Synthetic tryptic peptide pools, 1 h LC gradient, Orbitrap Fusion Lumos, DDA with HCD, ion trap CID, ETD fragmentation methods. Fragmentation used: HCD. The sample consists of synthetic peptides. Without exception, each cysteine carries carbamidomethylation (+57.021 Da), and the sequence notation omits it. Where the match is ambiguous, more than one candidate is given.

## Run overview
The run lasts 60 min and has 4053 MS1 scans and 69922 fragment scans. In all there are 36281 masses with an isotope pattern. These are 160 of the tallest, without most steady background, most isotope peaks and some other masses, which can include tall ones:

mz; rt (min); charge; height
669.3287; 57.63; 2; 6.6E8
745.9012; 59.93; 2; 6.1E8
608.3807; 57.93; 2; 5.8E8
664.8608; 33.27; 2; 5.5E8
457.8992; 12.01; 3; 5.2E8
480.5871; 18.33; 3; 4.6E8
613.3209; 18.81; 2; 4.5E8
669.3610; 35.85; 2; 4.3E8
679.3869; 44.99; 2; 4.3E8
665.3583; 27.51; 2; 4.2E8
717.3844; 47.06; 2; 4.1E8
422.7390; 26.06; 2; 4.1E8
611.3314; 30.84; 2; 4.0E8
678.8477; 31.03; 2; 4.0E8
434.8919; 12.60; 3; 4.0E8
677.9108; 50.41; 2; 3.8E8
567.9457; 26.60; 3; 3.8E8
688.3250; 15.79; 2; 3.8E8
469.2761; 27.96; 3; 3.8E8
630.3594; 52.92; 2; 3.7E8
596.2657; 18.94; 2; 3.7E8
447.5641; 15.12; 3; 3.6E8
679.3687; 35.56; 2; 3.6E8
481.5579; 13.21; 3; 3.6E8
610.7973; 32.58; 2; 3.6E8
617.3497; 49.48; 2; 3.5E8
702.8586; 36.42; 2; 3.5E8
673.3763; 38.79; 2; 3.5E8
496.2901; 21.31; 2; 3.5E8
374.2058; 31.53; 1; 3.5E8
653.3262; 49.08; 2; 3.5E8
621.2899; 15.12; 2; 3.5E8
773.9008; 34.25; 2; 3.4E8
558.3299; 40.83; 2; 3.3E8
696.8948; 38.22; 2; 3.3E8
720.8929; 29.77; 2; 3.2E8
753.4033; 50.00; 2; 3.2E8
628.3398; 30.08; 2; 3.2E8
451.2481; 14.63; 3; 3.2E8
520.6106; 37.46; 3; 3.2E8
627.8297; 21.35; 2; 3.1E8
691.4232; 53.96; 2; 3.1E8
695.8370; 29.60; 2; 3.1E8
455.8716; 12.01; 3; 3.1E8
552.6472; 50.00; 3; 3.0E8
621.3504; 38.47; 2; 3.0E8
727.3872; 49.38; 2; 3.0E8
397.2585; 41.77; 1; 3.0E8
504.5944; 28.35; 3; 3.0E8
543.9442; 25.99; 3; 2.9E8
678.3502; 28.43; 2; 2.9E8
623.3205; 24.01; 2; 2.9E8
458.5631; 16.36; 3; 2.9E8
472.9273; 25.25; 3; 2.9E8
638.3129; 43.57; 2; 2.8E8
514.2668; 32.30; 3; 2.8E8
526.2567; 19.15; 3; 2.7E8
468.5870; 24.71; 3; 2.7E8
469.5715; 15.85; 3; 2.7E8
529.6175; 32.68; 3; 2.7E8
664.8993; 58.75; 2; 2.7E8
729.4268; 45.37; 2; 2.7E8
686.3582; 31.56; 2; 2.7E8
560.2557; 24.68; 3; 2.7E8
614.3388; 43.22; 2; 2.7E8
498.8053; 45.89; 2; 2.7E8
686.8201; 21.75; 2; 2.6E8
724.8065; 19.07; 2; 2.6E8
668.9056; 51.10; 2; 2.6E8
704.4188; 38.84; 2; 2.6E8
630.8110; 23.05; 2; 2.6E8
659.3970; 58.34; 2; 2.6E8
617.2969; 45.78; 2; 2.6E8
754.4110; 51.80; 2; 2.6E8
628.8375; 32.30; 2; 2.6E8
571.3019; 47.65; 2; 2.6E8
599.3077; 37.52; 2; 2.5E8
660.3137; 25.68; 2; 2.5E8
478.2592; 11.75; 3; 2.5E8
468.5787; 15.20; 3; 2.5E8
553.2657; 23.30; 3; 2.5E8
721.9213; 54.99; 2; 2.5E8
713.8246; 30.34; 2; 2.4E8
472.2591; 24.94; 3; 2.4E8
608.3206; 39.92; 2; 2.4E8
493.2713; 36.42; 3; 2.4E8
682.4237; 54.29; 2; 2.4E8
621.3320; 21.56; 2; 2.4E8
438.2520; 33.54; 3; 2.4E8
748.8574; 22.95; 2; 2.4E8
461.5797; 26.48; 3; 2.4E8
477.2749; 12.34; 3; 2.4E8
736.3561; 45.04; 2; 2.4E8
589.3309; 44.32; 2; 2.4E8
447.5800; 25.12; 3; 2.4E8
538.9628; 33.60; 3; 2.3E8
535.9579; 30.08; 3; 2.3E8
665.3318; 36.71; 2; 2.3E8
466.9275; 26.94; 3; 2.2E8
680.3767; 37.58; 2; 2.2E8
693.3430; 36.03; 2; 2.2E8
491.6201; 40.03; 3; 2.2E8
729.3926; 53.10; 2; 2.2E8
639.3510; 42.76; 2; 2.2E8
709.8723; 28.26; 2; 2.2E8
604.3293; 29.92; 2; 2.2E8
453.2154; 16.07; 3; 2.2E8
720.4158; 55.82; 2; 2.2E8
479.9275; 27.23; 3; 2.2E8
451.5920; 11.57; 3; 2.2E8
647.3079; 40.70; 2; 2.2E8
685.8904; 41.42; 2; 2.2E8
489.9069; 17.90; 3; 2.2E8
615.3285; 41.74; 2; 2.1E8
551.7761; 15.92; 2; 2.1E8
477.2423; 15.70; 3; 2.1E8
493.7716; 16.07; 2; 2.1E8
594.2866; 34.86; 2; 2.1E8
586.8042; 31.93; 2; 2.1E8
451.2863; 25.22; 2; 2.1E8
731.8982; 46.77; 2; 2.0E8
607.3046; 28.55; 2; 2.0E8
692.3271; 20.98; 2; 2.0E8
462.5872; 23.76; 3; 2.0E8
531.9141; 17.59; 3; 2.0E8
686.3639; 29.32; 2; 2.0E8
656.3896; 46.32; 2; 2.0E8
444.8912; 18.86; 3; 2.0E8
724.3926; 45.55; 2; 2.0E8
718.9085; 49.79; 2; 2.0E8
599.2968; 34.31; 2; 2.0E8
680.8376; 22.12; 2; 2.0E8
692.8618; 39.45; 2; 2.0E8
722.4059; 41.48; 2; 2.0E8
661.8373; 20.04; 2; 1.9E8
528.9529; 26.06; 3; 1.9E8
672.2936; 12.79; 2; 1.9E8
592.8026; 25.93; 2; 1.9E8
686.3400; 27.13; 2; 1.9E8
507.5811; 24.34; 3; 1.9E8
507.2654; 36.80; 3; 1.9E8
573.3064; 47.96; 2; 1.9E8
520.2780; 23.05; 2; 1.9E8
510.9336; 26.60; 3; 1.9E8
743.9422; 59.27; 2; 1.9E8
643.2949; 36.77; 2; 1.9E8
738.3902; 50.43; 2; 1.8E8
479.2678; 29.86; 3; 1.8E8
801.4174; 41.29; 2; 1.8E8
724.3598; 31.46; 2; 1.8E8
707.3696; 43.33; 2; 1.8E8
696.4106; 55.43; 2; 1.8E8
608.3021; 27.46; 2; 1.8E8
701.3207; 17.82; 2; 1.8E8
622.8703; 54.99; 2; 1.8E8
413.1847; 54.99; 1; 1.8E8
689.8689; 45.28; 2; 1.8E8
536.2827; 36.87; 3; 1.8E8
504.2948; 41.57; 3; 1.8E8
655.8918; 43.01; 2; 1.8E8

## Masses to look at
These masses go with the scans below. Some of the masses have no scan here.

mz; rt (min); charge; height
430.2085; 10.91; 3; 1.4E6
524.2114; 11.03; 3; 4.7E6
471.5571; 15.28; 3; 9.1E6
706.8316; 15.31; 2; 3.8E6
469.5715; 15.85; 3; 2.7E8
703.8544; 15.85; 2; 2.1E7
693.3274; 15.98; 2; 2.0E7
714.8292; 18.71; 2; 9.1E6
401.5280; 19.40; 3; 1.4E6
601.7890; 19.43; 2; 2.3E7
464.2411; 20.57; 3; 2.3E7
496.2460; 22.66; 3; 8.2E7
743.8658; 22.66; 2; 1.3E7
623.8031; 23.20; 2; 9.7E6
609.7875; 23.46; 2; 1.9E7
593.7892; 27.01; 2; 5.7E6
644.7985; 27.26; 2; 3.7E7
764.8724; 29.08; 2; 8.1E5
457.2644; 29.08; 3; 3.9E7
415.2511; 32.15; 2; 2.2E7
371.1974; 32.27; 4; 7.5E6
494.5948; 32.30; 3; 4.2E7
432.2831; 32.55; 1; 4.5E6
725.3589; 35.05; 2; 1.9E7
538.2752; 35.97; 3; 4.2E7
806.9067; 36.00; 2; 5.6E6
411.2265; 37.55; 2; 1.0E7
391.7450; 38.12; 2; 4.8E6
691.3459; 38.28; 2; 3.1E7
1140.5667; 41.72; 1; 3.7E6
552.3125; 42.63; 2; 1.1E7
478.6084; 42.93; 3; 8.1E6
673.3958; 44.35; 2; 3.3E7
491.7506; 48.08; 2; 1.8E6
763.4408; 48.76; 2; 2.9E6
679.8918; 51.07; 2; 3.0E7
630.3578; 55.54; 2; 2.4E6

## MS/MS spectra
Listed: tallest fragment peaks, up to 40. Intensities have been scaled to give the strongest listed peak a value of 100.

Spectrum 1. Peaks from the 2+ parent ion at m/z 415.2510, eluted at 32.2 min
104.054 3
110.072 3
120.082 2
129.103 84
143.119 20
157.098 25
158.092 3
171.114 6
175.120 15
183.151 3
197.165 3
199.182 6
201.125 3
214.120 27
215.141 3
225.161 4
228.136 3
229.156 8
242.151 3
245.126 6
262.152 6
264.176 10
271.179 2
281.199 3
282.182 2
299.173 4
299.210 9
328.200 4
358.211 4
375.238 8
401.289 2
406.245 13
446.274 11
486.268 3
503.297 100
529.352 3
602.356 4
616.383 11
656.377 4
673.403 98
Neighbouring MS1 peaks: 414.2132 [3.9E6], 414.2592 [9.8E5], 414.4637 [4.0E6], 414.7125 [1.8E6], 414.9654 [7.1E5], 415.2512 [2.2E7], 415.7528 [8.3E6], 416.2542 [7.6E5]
Potential peptides:
1) GVGLGALSR | 0.99
Explained peaks: 129.10 [a2]; 143.12 [int GL-CO]; 157.10 [b2]; 158.09 [y1-NH3]; 171.11 [int GL]; 175.12 [y1]; 201.13 [int LS]; 214.12 [b3]; 228.14 [int GLG]; 242.15 [int LGA]; 245.13 [y2-NH3]; 262.15 [y2]; 299.17 [int GLGA]; 328.20 [y7-H2O(2+)]; 358.21 [y3-NH3]; 375.24 [y3]; 406.25 [p-H2O(2+)]; 446.27 [y4]; 486.27 [y5-NH3]; 503.30 [y5]; 616.38 [y6]; 656.38 [y7-NH3]; 673.40 [y7]

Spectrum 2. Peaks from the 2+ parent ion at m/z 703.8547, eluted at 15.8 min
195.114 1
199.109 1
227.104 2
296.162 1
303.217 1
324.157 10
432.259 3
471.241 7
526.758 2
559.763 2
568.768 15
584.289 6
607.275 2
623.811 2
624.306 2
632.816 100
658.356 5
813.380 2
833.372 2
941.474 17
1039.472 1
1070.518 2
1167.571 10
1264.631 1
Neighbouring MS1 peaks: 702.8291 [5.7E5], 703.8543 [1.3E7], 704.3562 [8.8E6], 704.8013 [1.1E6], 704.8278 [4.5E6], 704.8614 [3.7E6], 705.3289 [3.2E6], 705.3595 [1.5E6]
Potential peptides:
1) AAPPEPGEPEERK | 0.99
Explained peaks: 195.11 [int PP]; 199.11 [int PE-CO]; 227.10 [int PE]; 303.22 [y2]; 324.16 [int PPE]; 432.26 [y3]; 471.24 [y8(2+)]; 526.76 [y9-H2O(2+)]; 584.29 [y10(2+)]; 607.28 [int PPEPGE]; 623.81 [y11-H2O(2+)]; 624.31 [y11-NH3(2+)]; 632.82 [y11(2+)]; 658.36 [y5]; 941.47 [y8]; 1070.52 [y9]; 1167.57 [y10]; 1264.63 [y11]

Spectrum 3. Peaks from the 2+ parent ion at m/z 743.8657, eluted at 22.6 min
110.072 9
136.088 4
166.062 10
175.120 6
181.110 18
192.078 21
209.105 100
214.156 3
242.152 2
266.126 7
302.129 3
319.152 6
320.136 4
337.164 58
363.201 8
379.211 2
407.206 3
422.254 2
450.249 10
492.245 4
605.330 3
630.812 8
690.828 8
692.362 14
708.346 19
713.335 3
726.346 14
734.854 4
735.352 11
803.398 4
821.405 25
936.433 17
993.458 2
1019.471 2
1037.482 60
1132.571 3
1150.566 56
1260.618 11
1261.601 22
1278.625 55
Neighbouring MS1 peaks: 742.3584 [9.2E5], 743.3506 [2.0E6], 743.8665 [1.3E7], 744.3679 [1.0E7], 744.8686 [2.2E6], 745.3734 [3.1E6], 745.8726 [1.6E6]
Potential peptides:
1) AHQITDESLESTR | 0.99
Explained peaks: 110.07 [imm H]; 175.12 [y1]; 181.11 [a2]; 209.11 [b2]; 214.16 [int QI-CO]; 242.15 [int QI]; 266.13 [int HQ]; 319.15 [b3-H2O]; 320.14 [b3-NH3]; 337.16 [b3]; 363.20 [y3]; 379.21 [int HQI]; 422.25 [a4]; 450.25 [b4]; 492.25 [y4]; 605.33 [y5]; 630.81 [y11-H2O(2+)]; 692.36 [y6]; 708.35 [y12(2+)]; 734.85 [p-H2O(2+)]; 735.35 [p-NH3(2+)]; 803.40 [y7-H2O]; 821.41 [y7]; 936.43 [y8]; 1019.47 [y9-H2O]; 1037.48 [y9]; 1150.57 [y10]; 1260.62 [y11-H2O]; 1261.60 [y11-NH3]; 1278.63 [y11]

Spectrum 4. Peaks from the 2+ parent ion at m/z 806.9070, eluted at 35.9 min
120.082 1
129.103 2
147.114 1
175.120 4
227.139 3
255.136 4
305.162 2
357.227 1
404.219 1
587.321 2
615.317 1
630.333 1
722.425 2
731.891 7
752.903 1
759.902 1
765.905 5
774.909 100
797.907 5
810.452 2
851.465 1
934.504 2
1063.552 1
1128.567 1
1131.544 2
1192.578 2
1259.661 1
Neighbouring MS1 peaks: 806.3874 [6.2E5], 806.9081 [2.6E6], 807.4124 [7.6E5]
Potential peptides:
1) ISREEM[+15.9949]ETLSVFR | 0.90
Explained peaks: 120.08 [imm F]; 175.12 [y1]; 305.16 [y2-NH3]; 357.23 [b3]; 587.32 [a5]; 615.32 [b5]; 722.43 [y6]; 774.91 [p-CH4SO(2+)]; 797.91 [p-H2O(2+)]; 851.47 [y7]; 934.50 [y8-CH4SO]; 1063.55 [y9-CH4SO]; 1128.57 [b10-CH4SO]; 1192.58 [b10]

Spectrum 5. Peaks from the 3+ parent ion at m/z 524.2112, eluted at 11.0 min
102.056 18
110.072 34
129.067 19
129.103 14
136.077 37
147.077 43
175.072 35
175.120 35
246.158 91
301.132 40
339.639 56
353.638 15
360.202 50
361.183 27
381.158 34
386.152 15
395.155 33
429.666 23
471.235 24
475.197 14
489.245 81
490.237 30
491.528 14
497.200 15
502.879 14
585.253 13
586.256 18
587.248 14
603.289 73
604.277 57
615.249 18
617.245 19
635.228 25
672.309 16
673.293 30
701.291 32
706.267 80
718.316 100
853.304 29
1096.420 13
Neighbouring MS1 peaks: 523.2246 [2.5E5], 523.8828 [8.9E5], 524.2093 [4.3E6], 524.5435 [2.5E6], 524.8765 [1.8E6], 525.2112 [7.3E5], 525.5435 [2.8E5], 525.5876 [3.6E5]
Potential peptides:
1) SSYHCAM[+15.9949]NN[+0.9840]ENAR | 0.45
2) SSYHCAM[+15.9949]NNEN[+0.9840]AR | 0.25
3) SSYHCAM[+15.9949]N[+0.9840]NENAR | 0.25
These differ only in where the modification sits.
Explained peaks (top candidate): 102.06 [imm E]; 110.07 [imm H]; 136.08 [imm Y]; 147.08 [a2]; 175.07 [b2]; 175.12 [y1]; 246.16 [y2]; 301.13 [int YH]; 353.64 [b6(2+)]; 360.20 [y3]; 471.24 [y4-H2O]; 475.20 [b4]; 489.25 [y4]; 502.88 [p-CH4SO(3+)]; 585.25 [y10-CH4SO(2+)]; 586.26 [y5-H2O]; 587.25 [y5-NH3]; 604.28 [y5]; 617.25 [y10(2+)]; 635.23 [b5]; 701.29 [y6-NH3]; 706.27 [b6]; 718.32 [y6]; 853.30 [b7]; 1096.42 [y9]

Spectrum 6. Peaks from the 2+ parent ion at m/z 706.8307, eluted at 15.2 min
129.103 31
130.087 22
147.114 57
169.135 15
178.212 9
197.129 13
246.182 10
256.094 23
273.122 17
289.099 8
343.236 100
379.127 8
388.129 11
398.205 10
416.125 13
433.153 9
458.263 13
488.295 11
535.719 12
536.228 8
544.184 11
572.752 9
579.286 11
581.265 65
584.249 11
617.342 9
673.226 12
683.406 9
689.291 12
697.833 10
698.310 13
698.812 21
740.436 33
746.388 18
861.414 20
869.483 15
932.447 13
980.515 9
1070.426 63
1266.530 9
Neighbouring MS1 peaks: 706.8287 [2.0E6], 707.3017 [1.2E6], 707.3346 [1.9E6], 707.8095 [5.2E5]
Potential peptides:
1) [+26.0157]-GGDCQEGPKDPVK | 0.85
Explained peaks: 129.10 [y1-H2O]; 130.09 [y1-NH3]; 147.11 [y1]; 169.14 [int PV-CO]; 197.13 [int PV]; 246.18 [y2]; 256.09 [b3]; 289.10 [int CQ]; 343.24 [y3]; 388.13 [a4]; 398.21 [int GPKD]; 416.13 [b4]; 458.26 [y4]; 535.72 [b10(2+)]; 536.23 [b10(2+) 13C]; 544.18 [b5]; 579.29 [y10(2+)]; 584.25 [b11(2+)]; 673.23 [b6]; 683.41 [y6]; 697.83 [p-H2O(2+)]; 698.31 [p-NH3(2+)]; 698.81 [p-NH3(2+) 13C]; 740.44 [y7]; 869.48 [y8]; 980.52 [y9-NH3]; 1070.43 [b10]

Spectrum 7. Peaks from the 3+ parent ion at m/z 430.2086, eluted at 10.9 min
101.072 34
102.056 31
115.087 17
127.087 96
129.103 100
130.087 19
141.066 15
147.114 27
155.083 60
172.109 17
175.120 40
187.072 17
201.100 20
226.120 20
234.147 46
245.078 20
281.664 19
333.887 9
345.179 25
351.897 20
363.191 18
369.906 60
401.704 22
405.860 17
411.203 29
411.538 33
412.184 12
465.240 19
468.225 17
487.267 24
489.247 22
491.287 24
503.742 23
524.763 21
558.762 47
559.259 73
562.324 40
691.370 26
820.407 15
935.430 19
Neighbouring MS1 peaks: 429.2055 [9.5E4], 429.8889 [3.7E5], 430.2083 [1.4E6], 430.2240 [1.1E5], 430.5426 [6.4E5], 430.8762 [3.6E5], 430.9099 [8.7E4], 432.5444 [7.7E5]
Potential peptides:
1) GPQADEEAKESK | 0.99
Explained peaks: 101.07 [imm Q]; 102.06 [imm E]; 127.09 [a2]; 129.10 [y1-H2O]; 130.09 [y1-NH3]; 147.11 [y1]; 155.08 [b2]; 187.07 [int AD]; 226.12 [int PQ]; 234.15 [y2]; 245.08 [int DE]; 281.66 [y5(2+)]; 345.18 [y3-H2O]; 363.19 [y3]; 401.70 [y7-H2O(2+)]; 411.20 [y11(3+)]; 411.54 [y11(3+) 13C]; 412.18 [int PQAD]; 468.23 [y8(2+)]; 491.29 [y4]; 503.74 [y9(2+)]; 558.76 [y10-H2O(2+)]; 559.26 [y10-NH3(2+)]; 562.32 [y5]; 691.37 [y6]; 820.41 [y7]; 935.43 [y8]

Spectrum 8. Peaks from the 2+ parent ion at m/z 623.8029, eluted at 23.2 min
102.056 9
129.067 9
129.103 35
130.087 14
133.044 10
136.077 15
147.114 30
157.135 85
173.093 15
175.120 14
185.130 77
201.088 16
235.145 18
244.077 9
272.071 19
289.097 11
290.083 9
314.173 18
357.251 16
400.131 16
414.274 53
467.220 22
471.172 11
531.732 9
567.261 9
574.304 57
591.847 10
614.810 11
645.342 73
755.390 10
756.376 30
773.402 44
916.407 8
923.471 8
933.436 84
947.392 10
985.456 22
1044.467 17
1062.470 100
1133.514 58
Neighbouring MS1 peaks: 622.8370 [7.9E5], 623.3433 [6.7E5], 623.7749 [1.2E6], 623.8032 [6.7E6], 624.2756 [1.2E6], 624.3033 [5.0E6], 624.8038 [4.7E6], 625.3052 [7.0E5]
Potential peptides:
1) IAECQACGPLK | 0.99
Explained peaks: 102.06 [imm E]; 129.10 [y1-H2O]; 130.09 [y1-NH3]; 133.04 [imm C(cam)]; 147.11 [y1]; 157.14 [a2]; 173.09 [int AE-CO]; 185.13 [b2]; 201.09 [int AE]; 272.07 [int EC-H2O]; 289.10 [int CQ]; 290.08 [int EC]; 314.17 [b3]; 357.25 [y3]; 414.27 [y4]; 467.22 [y8(2+)]; 567.26 [y10(2+)]; 574.30 [y5]; 645.34 [y6]; 756.38 [y7-NH3]; 773.40 [y7]; 916.41 [y8-NH3]; 933.44 [y8]; 1044.47 [y9-H2O]; 1062.47 [y9]; 1133.51 [y10]

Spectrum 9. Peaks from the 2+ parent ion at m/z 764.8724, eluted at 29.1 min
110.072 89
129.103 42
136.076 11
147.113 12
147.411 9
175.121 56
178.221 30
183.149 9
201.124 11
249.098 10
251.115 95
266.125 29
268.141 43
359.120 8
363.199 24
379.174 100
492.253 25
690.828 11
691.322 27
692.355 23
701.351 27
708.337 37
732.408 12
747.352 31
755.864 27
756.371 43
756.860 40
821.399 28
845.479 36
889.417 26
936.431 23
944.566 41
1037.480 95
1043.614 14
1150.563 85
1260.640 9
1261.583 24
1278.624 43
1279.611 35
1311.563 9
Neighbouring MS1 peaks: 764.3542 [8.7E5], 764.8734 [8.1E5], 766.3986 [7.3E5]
Compared with scan 3, the neutral mass is about 42.01 Da heavier. The peaks in common include that scan's y1, y3, y6, y7, y8, y10 and y11. Moved by the same mass: scan 3's b2 to 251.12, b3 to 379.17, b4 to 492.25.
Potential peptides:
1) [+42.0106]-AHQITDESLESTR | 0.85
Explained peaks: 110.07 [imm H]; 175.12 [y1]; 201.12 [int SL]; 251.12 [b2]; 266.13 [int HQ]; 363.20 [y3]; 379.17 [b3]; 492.25 [b4]; 691.32 [b6-NH3]; 692.36 [y6]; 708.34 [b6]; 755.86 [p-H2O(2+)]; 756.37 [p-NH3(2+)]; 756.86 [p-NH3(2+) 13C]; 821.40 [y7]; 936.43 [y8]; 1037.48 [b9]; 1150.56 [y10]; 1260.64 [y11-H2O]; 1261.58 [y11-NH3]; 1278.62 [y11]; 1279.61 [y11 13C]

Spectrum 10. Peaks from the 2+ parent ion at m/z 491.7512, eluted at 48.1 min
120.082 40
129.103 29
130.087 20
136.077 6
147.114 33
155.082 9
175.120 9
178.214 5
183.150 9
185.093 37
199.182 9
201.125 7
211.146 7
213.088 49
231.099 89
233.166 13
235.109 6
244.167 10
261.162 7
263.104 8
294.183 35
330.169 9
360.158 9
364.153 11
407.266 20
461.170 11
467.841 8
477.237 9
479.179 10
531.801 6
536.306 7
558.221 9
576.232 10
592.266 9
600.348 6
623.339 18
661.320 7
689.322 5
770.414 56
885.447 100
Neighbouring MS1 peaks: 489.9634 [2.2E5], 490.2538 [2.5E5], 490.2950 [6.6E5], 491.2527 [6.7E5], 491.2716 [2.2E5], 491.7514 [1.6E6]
Potential peptides:
1) PDFSELFK | 0.99
Explained peaks: 120.08 [imm F]; 129.10 [y1-H2O]; 130.09 [y1-NH3]; 147.11 [y1]; 185.09 [a2]; 213.09 [b2]; 233.17 [int LF-CO]; 235.11 [int FS]; 261.16 [int LF]; 263.10 [int DF]; 294.18 [y2]; 330.17 [int SEL]; 360.16 [b3]; 364.15 [int FSE]; 407.27 [y3]; 477.24 [int FSEL]; 479.18 [int DFSE]; 536.31 [y4]; 558.22 [b5-H2O]; 576.23 [b5]; 623.34 [y5]; 661.32 [a6]; 689.32 [b6]; 770.41 [y6]; 885.45 [y7]

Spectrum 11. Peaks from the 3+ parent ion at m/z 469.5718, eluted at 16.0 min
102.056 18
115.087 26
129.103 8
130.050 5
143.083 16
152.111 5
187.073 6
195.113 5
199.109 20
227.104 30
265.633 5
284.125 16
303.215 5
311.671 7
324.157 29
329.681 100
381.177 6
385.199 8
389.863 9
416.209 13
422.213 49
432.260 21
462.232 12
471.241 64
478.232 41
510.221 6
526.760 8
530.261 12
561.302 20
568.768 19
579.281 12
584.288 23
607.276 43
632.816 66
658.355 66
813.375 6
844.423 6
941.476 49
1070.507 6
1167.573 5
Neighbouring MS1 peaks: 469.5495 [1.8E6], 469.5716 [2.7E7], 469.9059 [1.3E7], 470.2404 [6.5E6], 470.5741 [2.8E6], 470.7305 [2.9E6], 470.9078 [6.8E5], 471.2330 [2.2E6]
Same neutral mass as scan 2, at another charge and at about the same time. Recurring here: scan 2's y3, y5, y8, y8(2+), y9, y10, y10(2+) and y11(2+).
Potential peptides:
1) AAPPEPGEPEERK | 0.99
Explained peaks: 102.06 [imm E]; 115.09 [a2]; 129.10 [y1-H2O]; 143.08 [b2]; 152.11 [y2(2+)]; 187.07 [int GE]; 195.11 [int PP]; 199.11 [int PE-CO]; 227.10 [int PE]; 284.13 [int EPG]; 303.22 [y2]; 324.16 [int PPE]; 329.68 [y5(2+)]; 381.18 [int PEPG]; 385.20 [y6-H2O(2+)]; 389.86 [y10(3+)]; 422.21 [y11(3+)]; 432.26 [y3]; 462.23 [y8-H2O(2+)]; 471.24 [y8(2+)]; 478.23 [int PPEPG]; 510.22 [int PEPGE]; 526.76 [y9-H2O(2+)]; 561.30 [y4]; 584.29 [y10(2+)]; 607.28 [int PPEPGE]; 632.82 [y11(2+)]; 658.36 [y5]; 844.42 [y7]; 941.48 [y8]; 1070.51 [y9]; 1167.57 [y10]

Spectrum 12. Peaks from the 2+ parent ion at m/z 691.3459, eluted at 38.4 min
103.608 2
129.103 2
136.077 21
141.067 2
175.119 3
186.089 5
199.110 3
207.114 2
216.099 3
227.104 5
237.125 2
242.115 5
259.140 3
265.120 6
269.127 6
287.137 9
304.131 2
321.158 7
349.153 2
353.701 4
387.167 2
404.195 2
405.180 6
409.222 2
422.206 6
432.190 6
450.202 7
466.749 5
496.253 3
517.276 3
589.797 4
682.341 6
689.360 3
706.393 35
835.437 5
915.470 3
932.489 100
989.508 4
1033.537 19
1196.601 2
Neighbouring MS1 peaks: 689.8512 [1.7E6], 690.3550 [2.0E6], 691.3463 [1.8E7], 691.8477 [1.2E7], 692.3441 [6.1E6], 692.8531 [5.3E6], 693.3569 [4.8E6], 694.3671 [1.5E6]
Potential peptides:
1) GGAYTPEPLSSFR | 0.99
Explained peaks: 136.08 [imm Y]; 175.12 [y1]; 186.09 [b3]; 199.11 [int TP]; 227.10 [int PE]; 237.13 [int YT-CO]; 265.12 [int YT]; 321.16 [a4]; 349.15 [b4]; 353.70 [y6(2+)]; 409.22 [y3]; 422.21 [a5]; 432.19 [b5-H2O]; 450.20 [b5]; 466.75 [y8(2+)]; 496.25 [y4]; 517.28 [y9(2+)]; 589.80 [y10-H2O(2+)]; 682.34 [p-H2O(2+)]; 689.36 [y6-NH3]; 706.39 [y6]; 835.44 [y7]; 915.47 [y8-NH3]; 932.49 [y8]; 1033.54 [y9]; 1196.60 [y10]

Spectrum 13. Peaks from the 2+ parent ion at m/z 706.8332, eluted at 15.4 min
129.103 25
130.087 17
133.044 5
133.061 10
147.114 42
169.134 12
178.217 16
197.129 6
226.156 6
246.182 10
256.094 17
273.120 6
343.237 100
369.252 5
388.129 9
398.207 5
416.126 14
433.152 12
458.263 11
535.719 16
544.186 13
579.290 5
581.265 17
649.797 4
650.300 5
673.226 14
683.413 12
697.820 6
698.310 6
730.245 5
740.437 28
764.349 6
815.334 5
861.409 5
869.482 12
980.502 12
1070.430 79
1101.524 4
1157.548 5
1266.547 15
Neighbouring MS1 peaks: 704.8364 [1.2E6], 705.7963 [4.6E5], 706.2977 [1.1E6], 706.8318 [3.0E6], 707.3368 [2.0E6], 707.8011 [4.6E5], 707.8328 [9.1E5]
The same precursor as scan 6 and at about the same time. The peaks in common include that scan's y1, y2, y3, y4, y6, y7, y8 and y10(2+).
Potential peptides:
1) [+26.0157]-GGDCQEGPKDPVK | 0.85
Explained peaks: 129.10 [y1-H2O]; 130.09 [y1-NH3]; 133.04 [imm C(cam)]; 147.11 [y1]; 169.13 [int PV-CO]; 197.13 [int PV]; 226.16 [int PK]; 246.18 [y2]; 256.09 [b3]; 343.24 [y3]; 388.13 [a4]; 398.21 [int GPKD]; 416.13 [b4]; 458.26 [y4]; 535.72 [b10(2+)]; 544.19 [b5]; 579.29 [y10(2+)]; 673.23 [b6]; 683.41 [y6]; 697.82 [p-H2O(2+)]; 698.31 [p-NH3(2+)]; 730.25 [b7]; 740.44 [y7]; 869.48 [y8]; 980.50 [y9-NH3]; 1070.43 [b10]; 1266.55 [b12]

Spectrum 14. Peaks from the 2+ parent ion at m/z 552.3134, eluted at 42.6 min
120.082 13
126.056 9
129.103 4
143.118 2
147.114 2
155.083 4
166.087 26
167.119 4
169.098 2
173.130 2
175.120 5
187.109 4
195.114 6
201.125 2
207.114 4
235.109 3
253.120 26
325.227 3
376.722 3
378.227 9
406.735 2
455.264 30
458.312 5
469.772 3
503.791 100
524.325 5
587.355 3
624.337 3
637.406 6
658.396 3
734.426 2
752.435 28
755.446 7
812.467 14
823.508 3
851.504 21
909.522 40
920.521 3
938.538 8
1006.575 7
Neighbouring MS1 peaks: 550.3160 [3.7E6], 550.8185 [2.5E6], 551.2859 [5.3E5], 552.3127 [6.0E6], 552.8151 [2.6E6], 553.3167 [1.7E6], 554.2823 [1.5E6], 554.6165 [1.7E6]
Potential peptides:
1) KPVAGALDVSF | 0.99
Explained peaks: 120.08 [imm F]; 166.09 [y1]; 235.11 [y2-H2O]; 253.12 [y2]; 325.23 [b3]; 376.72 [b8(2+)]; 469.77 [b10(2+)]; 524.33 [b6]; 637.41 [b7]; 734.43 [b8-H2O]; 752.44 [b8]; 823.51 [a9]; 851.50 [b9]; 920.52 [b10-H2O]; 938.54 [b10]

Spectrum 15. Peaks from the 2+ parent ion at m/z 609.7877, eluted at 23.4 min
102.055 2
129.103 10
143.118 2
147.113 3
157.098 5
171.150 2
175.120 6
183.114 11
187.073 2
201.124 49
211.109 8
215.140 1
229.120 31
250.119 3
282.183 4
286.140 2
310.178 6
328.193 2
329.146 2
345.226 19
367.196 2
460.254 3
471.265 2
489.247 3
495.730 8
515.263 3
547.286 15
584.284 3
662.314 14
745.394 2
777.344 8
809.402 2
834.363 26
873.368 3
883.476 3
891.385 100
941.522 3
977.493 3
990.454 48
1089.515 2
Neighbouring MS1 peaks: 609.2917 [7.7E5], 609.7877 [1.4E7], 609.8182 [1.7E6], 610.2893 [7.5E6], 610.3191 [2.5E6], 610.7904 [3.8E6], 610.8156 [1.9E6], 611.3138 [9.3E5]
Potential peptides:
1) EVVGGDDSDGLR | 0.99
Explained peaks: 102.06 [a1]; 129.10 [int VG-CO]; 157.10 [int VG]; 175.12 [y1]; 201.12 [a2]; 211.11 [b2-H2O]; 229.12 [b2]; 286.14 [int DGL]; 310.18 [b3-H2O]; 328.19 [b3]; 329.15 [int VGGD]; 345.23 [y3]; 367.20 [b4-H2O]; 460.25 [y4]; 495.73 [y10(2+)]; 547.29 [y5]; 662.31 [y6]; 777.34 [y7]; 834.36 [y8]; 873.37 [y9-H2O]; 891.39 [y9]; 990.45 [y10]; 1089.52 [y11]

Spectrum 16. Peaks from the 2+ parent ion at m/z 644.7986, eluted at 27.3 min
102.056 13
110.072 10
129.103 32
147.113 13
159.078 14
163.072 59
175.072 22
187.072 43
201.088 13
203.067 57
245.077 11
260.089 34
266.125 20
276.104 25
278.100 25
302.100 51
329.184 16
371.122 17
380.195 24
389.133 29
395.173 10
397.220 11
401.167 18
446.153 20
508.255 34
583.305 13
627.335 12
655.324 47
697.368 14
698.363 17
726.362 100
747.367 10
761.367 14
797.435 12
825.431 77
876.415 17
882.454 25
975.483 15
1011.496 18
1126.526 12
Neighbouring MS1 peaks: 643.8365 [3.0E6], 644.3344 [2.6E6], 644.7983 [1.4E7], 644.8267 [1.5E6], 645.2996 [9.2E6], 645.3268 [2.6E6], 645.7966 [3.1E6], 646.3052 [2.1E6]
Potential peptides:
1) LEHQFAVGEDSG | 0.99
Explained peaks: 102.06 [imm E]; 110.07 [imm H]; 159.08 [int GE-CO]; 163.07 [y2]; 175.07 [int DS-CO]; 187.07 [int GE]; 203.07 [int DS]; 245.08 [int ED]; 260.09 [y3-H2O]; 266.13 [int HQ]; 278.10 [y3]; 302.10 [int GED]; 380.20 [b3]; 389.13 [y4-H2O]; 395.17 [int EHQ]; 401.17 [int VGED]; 446.15 [y5-H2O]; 508.26 [b4]; 627.34 [a5]; 655.32 [b5]; 698.36 [a6]; 726.36 [b6]; 797.44 [a7]; 825.43 [b7]; 882.45 [b8]; 1011.50 [b9]; 1126.53 [b10]

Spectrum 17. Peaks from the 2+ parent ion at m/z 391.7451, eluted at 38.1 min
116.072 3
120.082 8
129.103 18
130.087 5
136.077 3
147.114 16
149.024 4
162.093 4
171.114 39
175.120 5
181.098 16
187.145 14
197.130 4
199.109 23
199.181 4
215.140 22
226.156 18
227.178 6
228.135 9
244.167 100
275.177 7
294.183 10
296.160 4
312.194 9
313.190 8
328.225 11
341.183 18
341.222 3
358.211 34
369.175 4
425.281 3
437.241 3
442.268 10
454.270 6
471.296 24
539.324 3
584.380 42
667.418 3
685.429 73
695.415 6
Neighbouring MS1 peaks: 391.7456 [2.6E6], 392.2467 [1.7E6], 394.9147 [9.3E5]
Potential peptides:
1) PTLLNPK | 0.99
Explained peaks: 129.10 [y1-H2O]; 130.09 [y1-NH3]; 147.11 [y1]; 171.11 [a2]; 181.10 [b2-H2O]; 187.15 [int TL-CO]; 197.13 [int TL-H2O]; 199.11 [b2]; 199.18 [int LL-CO]; 215.14 [int TL]; 226.16 [y2-H2O]; 227.18 [int LL]; 228.14 [int LN]; 244.17 [y2]; 294.18 [b3-H2O]; 312.19 [b3]; 328.23 [int TLL]; 341.18 [y3-NH3]; 341.22 [int LLN]; 358.21 [y3]; 425.28 [b4]; 442.27 [int TLLN]; 454.27 [y4-NH3]; 471.30 [y4]; 539.32 [b5]; 584.38 [y5]; 667.42 [y6-H2O]; 685.43 [y6]

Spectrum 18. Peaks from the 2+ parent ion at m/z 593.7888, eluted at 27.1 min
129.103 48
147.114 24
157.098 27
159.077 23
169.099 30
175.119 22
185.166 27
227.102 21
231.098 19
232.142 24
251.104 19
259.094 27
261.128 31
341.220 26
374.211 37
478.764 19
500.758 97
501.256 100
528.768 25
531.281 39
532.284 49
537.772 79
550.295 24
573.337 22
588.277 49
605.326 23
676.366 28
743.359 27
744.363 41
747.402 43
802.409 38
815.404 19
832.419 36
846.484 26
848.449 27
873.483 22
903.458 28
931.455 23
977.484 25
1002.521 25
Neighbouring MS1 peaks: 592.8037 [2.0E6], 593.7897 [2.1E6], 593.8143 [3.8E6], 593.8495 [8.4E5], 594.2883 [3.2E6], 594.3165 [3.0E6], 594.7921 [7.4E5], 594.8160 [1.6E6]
Potential peptides:
1) DAPAAQFMAHK | 0.85
Explained peaks: 129.10 [y1-H2O]; 147.11 [y1]; 159.08 [a2]; 500.76 [y9(2+)]; 501.26 [y9(2+) 13C]; 744.36 [y6-NH3]; 815.40 [y7-NH3]; 832.42 [y7]; 903.46 [y8]

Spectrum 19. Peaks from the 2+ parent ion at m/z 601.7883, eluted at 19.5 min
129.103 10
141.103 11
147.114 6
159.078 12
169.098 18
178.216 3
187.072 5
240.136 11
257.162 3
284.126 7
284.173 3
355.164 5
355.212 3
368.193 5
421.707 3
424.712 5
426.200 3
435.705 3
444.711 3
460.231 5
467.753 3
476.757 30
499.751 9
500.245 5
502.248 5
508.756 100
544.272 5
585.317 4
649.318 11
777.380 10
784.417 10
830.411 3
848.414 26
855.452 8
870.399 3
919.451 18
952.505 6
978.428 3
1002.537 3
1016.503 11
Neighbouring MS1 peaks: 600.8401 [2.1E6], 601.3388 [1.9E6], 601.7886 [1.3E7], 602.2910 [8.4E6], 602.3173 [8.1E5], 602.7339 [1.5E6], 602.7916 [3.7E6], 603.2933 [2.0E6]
Relative to scan 18, this peptide measures about 16.00 Da heavier. Shared peaks include that scan's y1. Moved by the same mass, divided by the ion's charge: scan 18's y7 to 848.41, y8 to 919.45, y9(2+) to 508.76.
Potential peptides:
1) DAPAAQFM[+15.9949]AHK | 0.99
Explained peaks: 129.10 [y1-H2O]; 141.10 [int AP-CO]; 147.11 [y1]; 159.08 [a2]; 169.10 [int AP]; 187.07 [b2]; 240.14 [int APA]; 284.13 [b3]; 284.17 [y2]; 355.16 [b4]; 355.21 [y3]; 368.19 [int PAAQ]; 424.71 [y7(2+)]; 426.20 [b5]; 460.23 [y8(2+)]; 476.76 [y9-CH4SO(2+)]; 500.25 [y9-NH3(2+)]; 502.25 [y4]; 508.76 [y9(2+)]; 544.27 [y10(2+)]; 585.32 [y5-CH4SO]; 649.32 [y5]; 777.38 [y6]; 784.42 [y7-CH4SO]; 848.41 [y7]; 855.45 [y8-CH4SO]; 919.45 [y8]; 952.51 [y9-CH4SO]; 1016.50 [y9]

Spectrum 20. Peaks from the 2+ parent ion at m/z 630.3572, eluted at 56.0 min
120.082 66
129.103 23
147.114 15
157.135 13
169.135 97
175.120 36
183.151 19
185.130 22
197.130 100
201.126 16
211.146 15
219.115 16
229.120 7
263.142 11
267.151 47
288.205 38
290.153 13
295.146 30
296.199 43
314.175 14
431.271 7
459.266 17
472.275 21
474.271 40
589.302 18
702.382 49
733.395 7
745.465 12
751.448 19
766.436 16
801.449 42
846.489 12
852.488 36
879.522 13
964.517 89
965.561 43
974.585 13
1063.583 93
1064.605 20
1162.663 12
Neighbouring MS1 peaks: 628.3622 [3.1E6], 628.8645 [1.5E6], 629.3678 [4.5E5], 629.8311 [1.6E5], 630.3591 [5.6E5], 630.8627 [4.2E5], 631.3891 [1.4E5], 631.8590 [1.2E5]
Potential peptides:
1) PVVYVLDLADR | 0.99
Explained peaks: 157.14 [int LA-CO]; 169.14 [a2]; 175.12 [y1]; 185.13 [int LA]; 197.13 [b2]; 201.13 [int LD-CO]; 229.12 [int LD]; 263.14 [int VY]; 290.15 [y2]; 296.20 [b3]; 431.27 [a4]; 459.27 [b4]; 474.27 [y4]; 589.30 [y5]; 702.38 [y6]; 801.45 [y7]; 964.52 [y8]; 1063.58 [y9]; 1162.66 [y10]

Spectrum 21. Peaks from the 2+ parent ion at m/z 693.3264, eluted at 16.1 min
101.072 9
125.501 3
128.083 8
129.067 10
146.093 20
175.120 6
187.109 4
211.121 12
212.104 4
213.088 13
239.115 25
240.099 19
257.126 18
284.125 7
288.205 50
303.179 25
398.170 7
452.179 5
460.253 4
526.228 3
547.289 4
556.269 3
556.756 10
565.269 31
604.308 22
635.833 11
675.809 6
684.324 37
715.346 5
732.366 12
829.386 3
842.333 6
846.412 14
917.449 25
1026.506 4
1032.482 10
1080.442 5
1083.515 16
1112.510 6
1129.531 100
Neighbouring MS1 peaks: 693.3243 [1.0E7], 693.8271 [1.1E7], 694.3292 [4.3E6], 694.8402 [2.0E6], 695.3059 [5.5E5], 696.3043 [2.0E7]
Potential peptides:
1) QQPDANQGSGDLR | 0.99
Explained peaks: 101.07 [a1]; 175.12 [y1]; 213.09 [int PD]; 239.12 [b2-H2O]; 240.10 [b2-NH3]; 257.13 [b2]; 284.13 [int PDA]; 288.21 [y2]; 398.17 [int PDAN]; 452.18 [b4-NH3]; 460.25 [y4]; 526.23 [int PDANQ]; 547.29 [y5]; 556.27 [y11-H2O(2+)]; 556.76 [y11-NH3(2+)]; 565.27 [y11(2+)]; 604.31 [y6]; 684.32 [p-H2O(2+)]; 715.35 [y7-NH3]; 732.37 [y7]; 829.39 [y8-NH3]; 846.41 [y8]; 917.45 [y9]; 1032.48 [y10]; 1080.44 [b11-H2O]; 1112.51 [y11-NH3]; 1129.53 [y11]

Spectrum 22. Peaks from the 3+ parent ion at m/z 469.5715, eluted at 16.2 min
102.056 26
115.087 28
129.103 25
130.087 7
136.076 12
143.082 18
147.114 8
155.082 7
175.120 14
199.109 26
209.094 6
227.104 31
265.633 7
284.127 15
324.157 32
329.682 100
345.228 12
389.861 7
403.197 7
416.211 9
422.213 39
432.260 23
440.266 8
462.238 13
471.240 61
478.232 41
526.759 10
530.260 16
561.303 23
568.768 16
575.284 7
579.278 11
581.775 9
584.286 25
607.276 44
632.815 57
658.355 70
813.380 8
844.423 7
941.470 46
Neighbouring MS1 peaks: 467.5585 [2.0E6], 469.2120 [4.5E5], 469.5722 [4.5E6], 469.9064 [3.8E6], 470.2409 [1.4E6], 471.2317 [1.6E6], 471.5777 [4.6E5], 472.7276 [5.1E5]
The same precursor as scan 11 and at about the same time. Recurring here: that scan's y5(2+), y7, y8, y8(2+), y10(2+), y10(3+), y11(2+) and y11(3+).
Potential peptides:
1) AAPPEPGEPEERK | 0.99
Explained peaks: 102.06 [imm E]; 115.09 [a2]; 129.10 [y1-H2O]; 130.09 [y1-NH3]; 143.08 [b2]; 147.11 [y1]; 155.08 [int PG]; 199.11 [int PE-CO]; 209.09 [int PE-H2O]; 227.10 [int PE]; 284.13 [int EPG]; 324.16 [int PPE]; 329.68 [y5(2+)]; 389.86 [y10(3+)]; 422.21 [y11(3+)]; 432.26 [y3]; 462.24 [y8-H2O(2+)]; 471.24 [y8(2+)]; 478.23 [int PPEPG]; 526.76 [y9-H2O(2+)]; 561.30 [y4]; 575.28 [y10-H2O(2+)]; 584.29 [y10(2+)]; 607.28 [int PPEPGE]; 632.82 [y11(2+)]; 658.36 [y5]; 844.42 [y7]; 941.47 [y8]

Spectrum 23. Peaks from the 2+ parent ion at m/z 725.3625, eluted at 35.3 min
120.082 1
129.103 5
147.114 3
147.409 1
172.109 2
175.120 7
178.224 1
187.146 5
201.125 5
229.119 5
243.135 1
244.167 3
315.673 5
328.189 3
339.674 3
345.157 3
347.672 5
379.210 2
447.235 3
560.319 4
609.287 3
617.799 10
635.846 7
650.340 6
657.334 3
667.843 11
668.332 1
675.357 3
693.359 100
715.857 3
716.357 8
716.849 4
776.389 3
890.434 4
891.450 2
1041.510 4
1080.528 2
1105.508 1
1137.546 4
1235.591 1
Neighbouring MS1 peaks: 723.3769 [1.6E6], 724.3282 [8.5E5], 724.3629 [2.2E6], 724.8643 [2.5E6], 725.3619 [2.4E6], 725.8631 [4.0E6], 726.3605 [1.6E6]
Potential peptides: no confident match

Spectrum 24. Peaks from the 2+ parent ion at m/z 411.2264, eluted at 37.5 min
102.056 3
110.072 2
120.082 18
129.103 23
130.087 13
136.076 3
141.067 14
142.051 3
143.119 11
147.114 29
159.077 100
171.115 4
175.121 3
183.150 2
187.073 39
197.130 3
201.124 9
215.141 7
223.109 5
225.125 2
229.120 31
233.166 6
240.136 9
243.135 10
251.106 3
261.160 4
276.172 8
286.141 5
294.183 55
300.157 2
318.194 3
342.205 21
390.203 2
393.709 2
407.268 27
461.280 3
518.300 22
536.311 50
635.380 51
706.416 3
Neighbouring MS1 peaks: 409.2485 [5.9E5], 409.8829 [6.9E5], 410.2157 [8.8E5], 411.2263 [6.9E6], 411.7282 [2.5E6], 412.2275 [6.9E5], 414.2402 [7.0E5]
Potential peptides:
1) DAVELFK | 0.99
Explained peaks: 102.06 [imm E]; 120.08 [imm F]; 129.10 [y1-H2O]; 130.09 [y1-NH3]; 143.12 [int AV-CO]; 147.11 [y1]; 159.08 [a2]; 171.12 [int AV]; 187.07 [b2]; 201.12 [int VE-CO]; 215.14 [int EL-CO]; 225.13 [int EL-H2O]; 229.12 [int VE]; 233.17 [int LF-CO]; 243.14 [int EL]; 261.16 [int LF]; 276.17 [y2-H2O]; 286.14 [b3]; 294.18 [y2]; 300.16 [int AVE]; 318.19 [y5(2+)]; 342.21 [int VEL]; 390.20 [int ELF]; 407.27 [y3]; 518.30 [y4-H2O]; 536.31 [y4]; 635.38 [y5]; 706.42 [y6]

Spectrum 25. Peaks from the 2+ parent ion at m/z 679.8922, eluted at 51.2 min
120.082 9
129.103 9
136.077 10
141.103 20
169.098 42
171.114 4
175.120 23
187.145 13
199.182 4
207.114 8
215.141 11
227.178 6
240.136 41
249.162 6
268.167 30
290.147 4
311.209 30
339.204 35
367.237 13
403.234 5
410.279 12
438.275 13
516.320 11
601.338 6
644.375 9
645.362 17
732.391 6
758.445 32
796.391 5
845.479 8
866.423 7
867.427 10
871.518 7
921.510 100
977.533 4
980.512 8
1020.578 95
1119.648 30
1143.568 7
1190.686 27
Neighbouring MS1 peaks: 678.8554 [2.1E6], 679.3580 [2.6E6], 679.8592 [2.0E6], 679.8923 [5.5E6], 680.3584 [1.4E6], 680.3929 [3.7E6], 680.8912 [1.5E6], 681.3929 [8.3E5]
Potential peptides:
1) APAVVYIEILDR | 0.99
Explained peaks: 136.08 [imm Y]; 141.10 [a2]; 169.10 [b2]; 171.11 [int AV]; 175.12 [y1]; 199.18 [int IL-CO]; 227.18 [int IL]; 240.14 [b3]; 268.17 [int PAV]; 290.15 [y2]; 311.21 [a4]; 339.20 [b4]; 367.24 [int PAVV]; 403.23 [y3]; 410.28 [a5]; 438.28 [b5]; 516.32 [y4]; 601.34 [b6]; 644.38 [y11(2+)]; 645.36 [y5]; 758.45 [y6]; 921.51 [y7]; 1020.58 [y8]; 1119.65 [y9]; 1190.69 [y10]

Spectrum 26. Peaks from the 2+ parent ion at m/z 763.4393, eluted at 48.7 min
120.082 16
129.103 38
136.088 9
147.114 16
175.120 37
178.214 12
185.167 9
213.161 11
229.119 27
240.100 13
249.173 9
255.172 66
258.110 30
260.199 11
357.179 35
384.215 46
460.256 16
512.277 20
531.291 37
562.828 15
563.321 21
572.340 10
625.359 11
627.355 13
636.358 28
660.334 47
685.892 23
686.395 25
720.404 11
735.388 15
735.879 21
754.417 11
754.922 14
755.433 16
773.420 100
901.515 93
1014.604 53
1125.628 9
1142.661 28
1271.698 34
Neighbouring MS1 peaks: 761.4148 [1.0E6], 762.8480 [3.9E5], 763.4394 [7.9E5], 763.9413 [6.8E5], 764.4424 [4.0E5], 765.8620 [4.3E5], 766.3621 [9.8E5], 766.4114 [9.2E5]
Potential peptides:
1) [+42.0106]-LVEQLKLEAGVER | 0.85
Explained peaks: 175.12 [y1]; 229.12 [int VE]; 240.10 [int EQ-H2O]; 255.17 [b2]; 258.11 [int EQ]; 357.18 [int VEQ]; 384.22 [b3]; 460.26 [y4]; 512.28 [b4]; 531.29 [y5]; 562.83 [y10-H2O(2+)]; 563.32 [y10-NH3(2+)]; 625.36 [b5]; 627.36 [y11-H2O(2+)]; 636.36 [y11(2+)]; 660.33 [y6]; 685.89 [y12(2+)]; 686.40 [y12(2+) 13C]; 754.92 [p-NH3(2+)]; 755.43 [p-NH3(2+) 13C]; 773.42 [y7]; 901.52 [y8]; 1014.60 [y9]; 1125.63 [y10-NH3]; 1142.66 [y10]; 1271.70 [y11]

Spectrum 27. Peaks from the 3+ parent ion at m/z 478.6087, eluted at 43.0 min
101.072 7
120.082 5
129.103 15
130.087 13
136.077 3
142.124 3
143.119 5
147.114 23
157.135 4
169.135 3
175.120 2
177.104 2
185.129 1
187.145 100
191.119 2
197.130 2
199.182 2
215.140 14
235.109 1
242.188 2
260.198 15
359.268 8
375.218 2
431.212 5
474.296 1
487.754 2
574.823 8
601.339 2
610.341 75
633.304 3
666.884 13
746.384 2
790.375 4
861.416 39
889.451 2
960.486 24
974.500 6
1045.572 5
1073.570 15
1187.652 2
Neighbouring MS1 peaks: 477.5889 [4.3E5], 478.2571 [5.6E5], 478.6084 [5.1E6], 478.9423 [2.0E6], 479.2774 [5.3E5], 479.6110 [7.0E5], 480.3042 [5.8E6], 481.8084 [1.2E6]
Potential peptides:
1) TLAFREELDVLK | 0.99
Explained peaks: 120.08 [imm F]; 129.10 [y1-H2O]; 130.09 [y1-NH3]; 147.11 [y1]; 157.14 [int LA-CO]; 185.13 [int LA]; 187.15 [a2]; 197.13 [b2-H2O]; 215.14 [b2]; 242.19 [y2-H2O]; 260.20 [y2]; 359.27 [y3]; 375.22 [int AFR]; 474.30 [y4]; 574.82 [y9(2+)]; 601.34 [y10-H2O(2+)]; 610.34 [y10(2+)]; 666.88 [y11(2+)]

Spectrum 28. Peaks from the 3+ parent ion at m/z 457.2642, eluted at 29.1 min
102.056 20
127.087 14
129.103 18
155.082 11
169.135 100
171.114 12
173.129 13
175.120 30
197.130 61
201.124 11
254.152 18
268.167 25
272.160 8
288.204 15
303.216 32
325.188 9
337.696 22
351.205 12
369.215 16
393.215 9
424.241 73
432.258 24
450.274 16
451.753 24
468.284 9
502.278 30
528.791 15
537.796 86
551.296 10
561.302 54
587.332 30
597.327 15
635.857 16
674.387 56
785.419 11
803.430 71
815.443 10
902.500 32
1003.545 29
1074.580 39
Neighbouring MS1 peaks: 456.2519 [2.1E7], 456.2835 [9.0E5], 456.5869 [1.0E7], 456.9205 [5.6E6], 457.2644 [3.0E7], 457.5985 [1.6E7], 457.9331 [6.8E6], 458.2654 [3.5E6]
Potential peptides:
1) VPVATVELEEKR | 0.99
Explained peaks: 102.06 [imm E]; 169.14 [a2]; 171.11 [int VA]; 173.13 [int TV-CO]; 175.12 [y1]; 197.13 [b2]; 201.12 [int TV]; 254.15 [int VAT-H2O]; 268.17 [int PVA]; 272.16 [int VAT]; 303.22 [y2]; 337.70 [y5(2+)]; 369.22 [int PVAT]; 393.22 [y6-H2O(2+)]; 424.24 [y11(3+)]; 432.26 [y3]; 450.27 [b5-H2O]; 451.75 [y7(2+)]; 468.28 [b5]; 502.28 [y8(2+)]; 528.79 [y9-H2O(2+)]; 537.80 [y9(2+)]; 561.30 [y4]; 587.33 [y10(2+)]; 597.33 [int PVATVE]; 635.86 [y11(2+)]; 674.39 [y5]; 785.42 [y6-H2O]; 803.43 [y6]; 902.50 [y7]; 1003.55 [y8]; 1074.58 [y9]

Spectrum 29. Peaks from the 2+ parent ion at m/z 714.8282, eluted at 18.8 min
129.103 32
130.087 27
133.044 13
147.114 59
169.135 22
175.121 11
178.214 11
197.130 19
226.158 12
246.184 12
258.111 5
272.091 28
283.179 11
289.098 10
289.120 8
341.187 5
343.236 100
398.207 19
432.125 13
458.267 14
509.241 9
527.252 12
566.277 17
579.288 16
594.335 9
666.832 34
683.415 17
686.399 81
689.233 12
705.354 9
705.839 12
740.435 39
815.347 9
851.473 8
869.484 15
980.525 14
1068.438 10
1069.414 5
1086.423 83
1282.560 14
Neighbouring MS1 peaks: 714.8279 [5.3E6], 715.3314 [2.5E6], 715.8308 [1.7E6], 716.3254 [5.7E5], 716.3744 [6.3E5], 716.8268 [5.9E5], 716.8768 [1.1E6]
Relative to scan 13, this peptide measures about 15.99 Da heavier. The peaks in common include scan 13's y1, y2, y3, y4, y6, y7, y8 and y10(2+). Shifted by that mass: scan 13's b3 to 272.09, b4 to 432.13, b6 to 689.23, b10 to 1086.42, b12 to 1282.56.
Potential peptides:
1) [+42.0106]-GGDCQEGPKDPVK | 0.85
Explained peaks: 129.10 [y1-H2O]; 130.09 [y1-NH3]; 133.04 [imm C(cam)]; 147.11 [y1]; 169.14 [int PV-CO]; 197.13 [int PV]; 226.16 [int PK]; 246.18 [y2]; 258.11 [int QE]; 272.09 [b3]; 283.18 [int GPK]; 289.10 [int CQ]; 341.19 [int PKD]; 343.24 [y3]; 398.21 [int GPKD]; 432.13 [b4]; 458.27 [y4]; 579.29 [y10(2+)]; 683.42 [y6]; 689.23 [b6]; 705.84 [p-H2O(2+)]; 740.44 [y7]; 851.47 [y8-H2O]; 869.48 [y8]; 980.53 [y9-NH3]; 1068.44 [b10-H2O]; 1069.41 [b10-NH3]; 1086.42 [b10]; 1282.56 [b12]

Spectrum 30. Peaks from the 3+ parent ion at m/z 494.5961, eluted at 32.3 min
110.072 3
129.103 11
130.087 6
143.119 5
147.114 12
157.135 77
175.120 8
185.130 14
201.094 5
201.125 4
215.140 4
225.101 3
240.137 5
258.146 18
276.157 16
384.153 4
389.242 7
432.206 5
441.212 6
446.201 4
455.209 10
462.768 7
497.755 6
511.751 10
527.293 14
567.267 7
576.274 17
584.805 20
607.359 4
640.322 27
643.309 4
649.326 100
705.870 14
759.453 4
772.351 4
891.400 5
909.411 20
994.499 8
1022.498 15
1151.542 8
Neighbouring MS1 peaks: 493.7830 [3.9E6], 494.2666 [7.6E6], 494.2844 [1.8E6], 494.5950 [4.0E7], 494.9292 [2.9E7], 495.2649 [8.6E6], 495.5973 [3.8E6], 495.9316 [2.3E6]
Potential peptides:
1) AIEDELREHIEK | 0.99
Explained peaks: 110.07 [imm H]; 129.10 [y1-H2O]; 130.09 [y1-NH3]; 147.11 [y1]; 157.14 [a2]; 185.13 [b2]; 258.15 [y2-H2O]; 276.16 [y2]; 389.24 [y3]; 462.77 [y7(2+)]; 527.29 [y8(2+)]; 584.81 [y9(2+)]; 640.32 [y10-H2O(2+)]; 649.33 [y10(2+)]; 705.87 [y11(2+)]

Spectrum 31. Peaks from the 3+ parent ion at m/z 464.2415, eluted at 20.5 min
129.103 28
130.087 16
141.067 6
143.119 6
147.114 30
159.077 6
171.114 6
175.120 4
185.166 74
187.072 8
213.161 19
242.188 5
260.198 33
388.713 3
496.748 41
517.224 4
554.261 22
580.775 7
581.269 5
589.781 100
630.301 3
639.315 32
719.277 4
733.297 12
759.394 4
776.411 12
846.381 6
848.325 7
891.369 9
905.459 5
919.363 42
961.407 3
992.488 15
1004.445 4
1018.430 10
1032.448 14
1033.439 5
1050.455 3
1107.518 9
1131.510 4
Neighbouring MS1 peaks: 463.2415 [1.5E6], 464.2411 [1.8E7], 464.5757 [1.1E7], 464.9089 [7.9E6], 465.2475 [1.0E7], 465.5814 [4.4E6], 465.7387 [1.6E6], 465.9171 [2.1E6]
Potential peptides:
1) IVADSECRAELK | 0.99
Explained peaks: 129.10 [y1-H2O]; 130.09 [y1-NH3]; 143.12 [int VA-CO]; 147.11 [y1]; 159.08 [int AD-CO]; 171.11 [int VA]; 185.17 [a2]; 187.07 [int AD]; 213.16 [b2]; 242.19 [y2-H2O]; 260.20 [y2]; 388.71 [y6(2+)]; 496.75 [y8(2+)]; 517.22 [int ECRA]; 554.26 [y9(2+)]; 580.78 [y10-H2O(2+)]; 581.27 [y10-NH3(2+)]; 589.78 [y10(2+)]; 639.32 [y11(2+)]; 776.41 [y6]; 905.46 [y7]; 992.49 [y8]; 1107.52 [y9]; 1131.51 [b10]

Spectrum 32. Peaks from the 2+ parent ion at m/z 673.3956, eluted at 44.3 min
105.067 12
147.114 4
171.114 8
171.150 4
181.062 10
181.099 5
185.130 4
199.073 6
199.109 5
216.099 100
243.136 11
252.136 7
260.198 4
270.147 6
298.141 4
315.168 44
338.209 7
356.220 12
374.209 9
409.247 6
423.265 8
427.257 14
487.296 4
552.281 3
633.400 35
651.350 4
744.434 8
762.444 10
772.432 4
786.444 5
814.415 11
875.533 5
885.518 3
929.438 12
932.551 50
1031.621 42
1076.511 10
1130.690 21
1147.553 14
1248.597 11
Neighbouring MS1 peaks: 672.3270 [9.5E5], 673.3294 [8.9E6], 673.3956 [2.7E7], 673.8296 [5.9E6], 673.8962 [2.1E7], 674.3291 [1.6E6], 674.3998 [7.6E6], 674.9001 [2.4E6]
Potential peptides:
1) SQVVGIEPLYIK | 0.99
Explained peaks: 147.11 [y1]; 171.11 [int GI]; 199.07 [b2-NH3]; 216.10 [b2]; 243.14 [int IE]; 260.20 [y2]; 298.14 [b3-NH3]; 315.17 [b3]; 374.21 [int PLY]; 423.27 [y3]; 487.30 [int PLYI]; 633.40 [y5]; 744.43 [y6-H2O]; 762.44 [y6]; 875.53 [y7]; 932.55 [y8]; 1031.62 [y9]; 1130.69 [y10]

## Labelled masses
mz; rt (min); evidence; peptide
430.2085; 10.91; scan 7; GPQADEEAKESK
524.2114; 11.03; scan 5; SSYHCAM[+15.9949]NN[+0.9840]ENAR (site uncertain)
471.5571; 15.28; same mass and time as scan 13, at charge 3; [+26.0157]-GGDCQEGPKDPVK
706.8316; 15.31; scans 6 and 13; [+26.0157]-GGDCQEGPKDPVK
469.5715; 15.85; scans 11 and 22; AAPPEPGEPEERK
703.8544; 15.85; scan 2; AAPPEPGEPEERK
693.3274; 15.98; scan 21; QQPDANQGSGDLR
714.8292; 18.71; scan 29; [+42.0106]-GGDCQEGPKDPVK
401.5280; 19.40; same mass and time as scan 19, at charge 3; DAPAAQFM[+15.9949]AHK
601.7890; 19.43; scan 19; DAPAAQFM[+15.9949]AHK
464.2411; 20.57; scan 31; IVADSECRAELK
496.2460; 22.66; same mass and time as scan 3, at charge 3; AHQITDESLESTR
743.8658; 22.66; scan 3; AHQITDESLESTR
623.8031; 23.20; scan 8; IAECQACGPLK
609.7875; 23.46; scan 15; EVVGGDDSDGLR
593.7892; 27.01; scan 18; DAPAAQFMAHK
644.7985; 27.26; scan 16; LEHQFAVGEDSG
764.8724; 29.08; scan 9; [+42.0106]-AHQITDESLESTR
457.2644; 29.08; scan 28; VPVATVELEEKR
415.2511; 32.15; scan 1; GVGLGALSR
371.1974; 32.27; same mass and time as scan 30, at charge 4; AIEDELREHIEK
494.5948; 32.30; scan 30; AIEDELREHIEK
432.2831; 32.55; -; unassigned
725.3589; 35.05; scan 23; unassigned
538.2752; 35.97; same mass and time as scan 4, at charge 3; ISREEM[+15.9949]ETLSVFR
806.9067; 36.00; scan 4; ISREEM[+15.9949]ETLSVFR
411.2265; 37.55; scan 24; DAVELFK
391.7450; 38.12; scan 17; PTLLNPK
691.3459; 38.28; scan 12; GGAYTPEPLSSFR
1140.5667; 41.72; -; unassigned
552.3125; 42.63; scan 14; KPVAGALDVSF
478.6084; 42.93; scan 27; TLAFREELDVLK
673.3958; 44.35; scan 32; SQVVGIEPLYIK
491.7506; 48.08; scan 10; PDFSELFK
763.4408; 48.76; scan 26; [+42.0106]-LVEQLKLEAGVER
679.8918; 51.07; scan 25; APAVVYIEILDR
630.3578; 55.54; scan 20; PVVYVLDLADR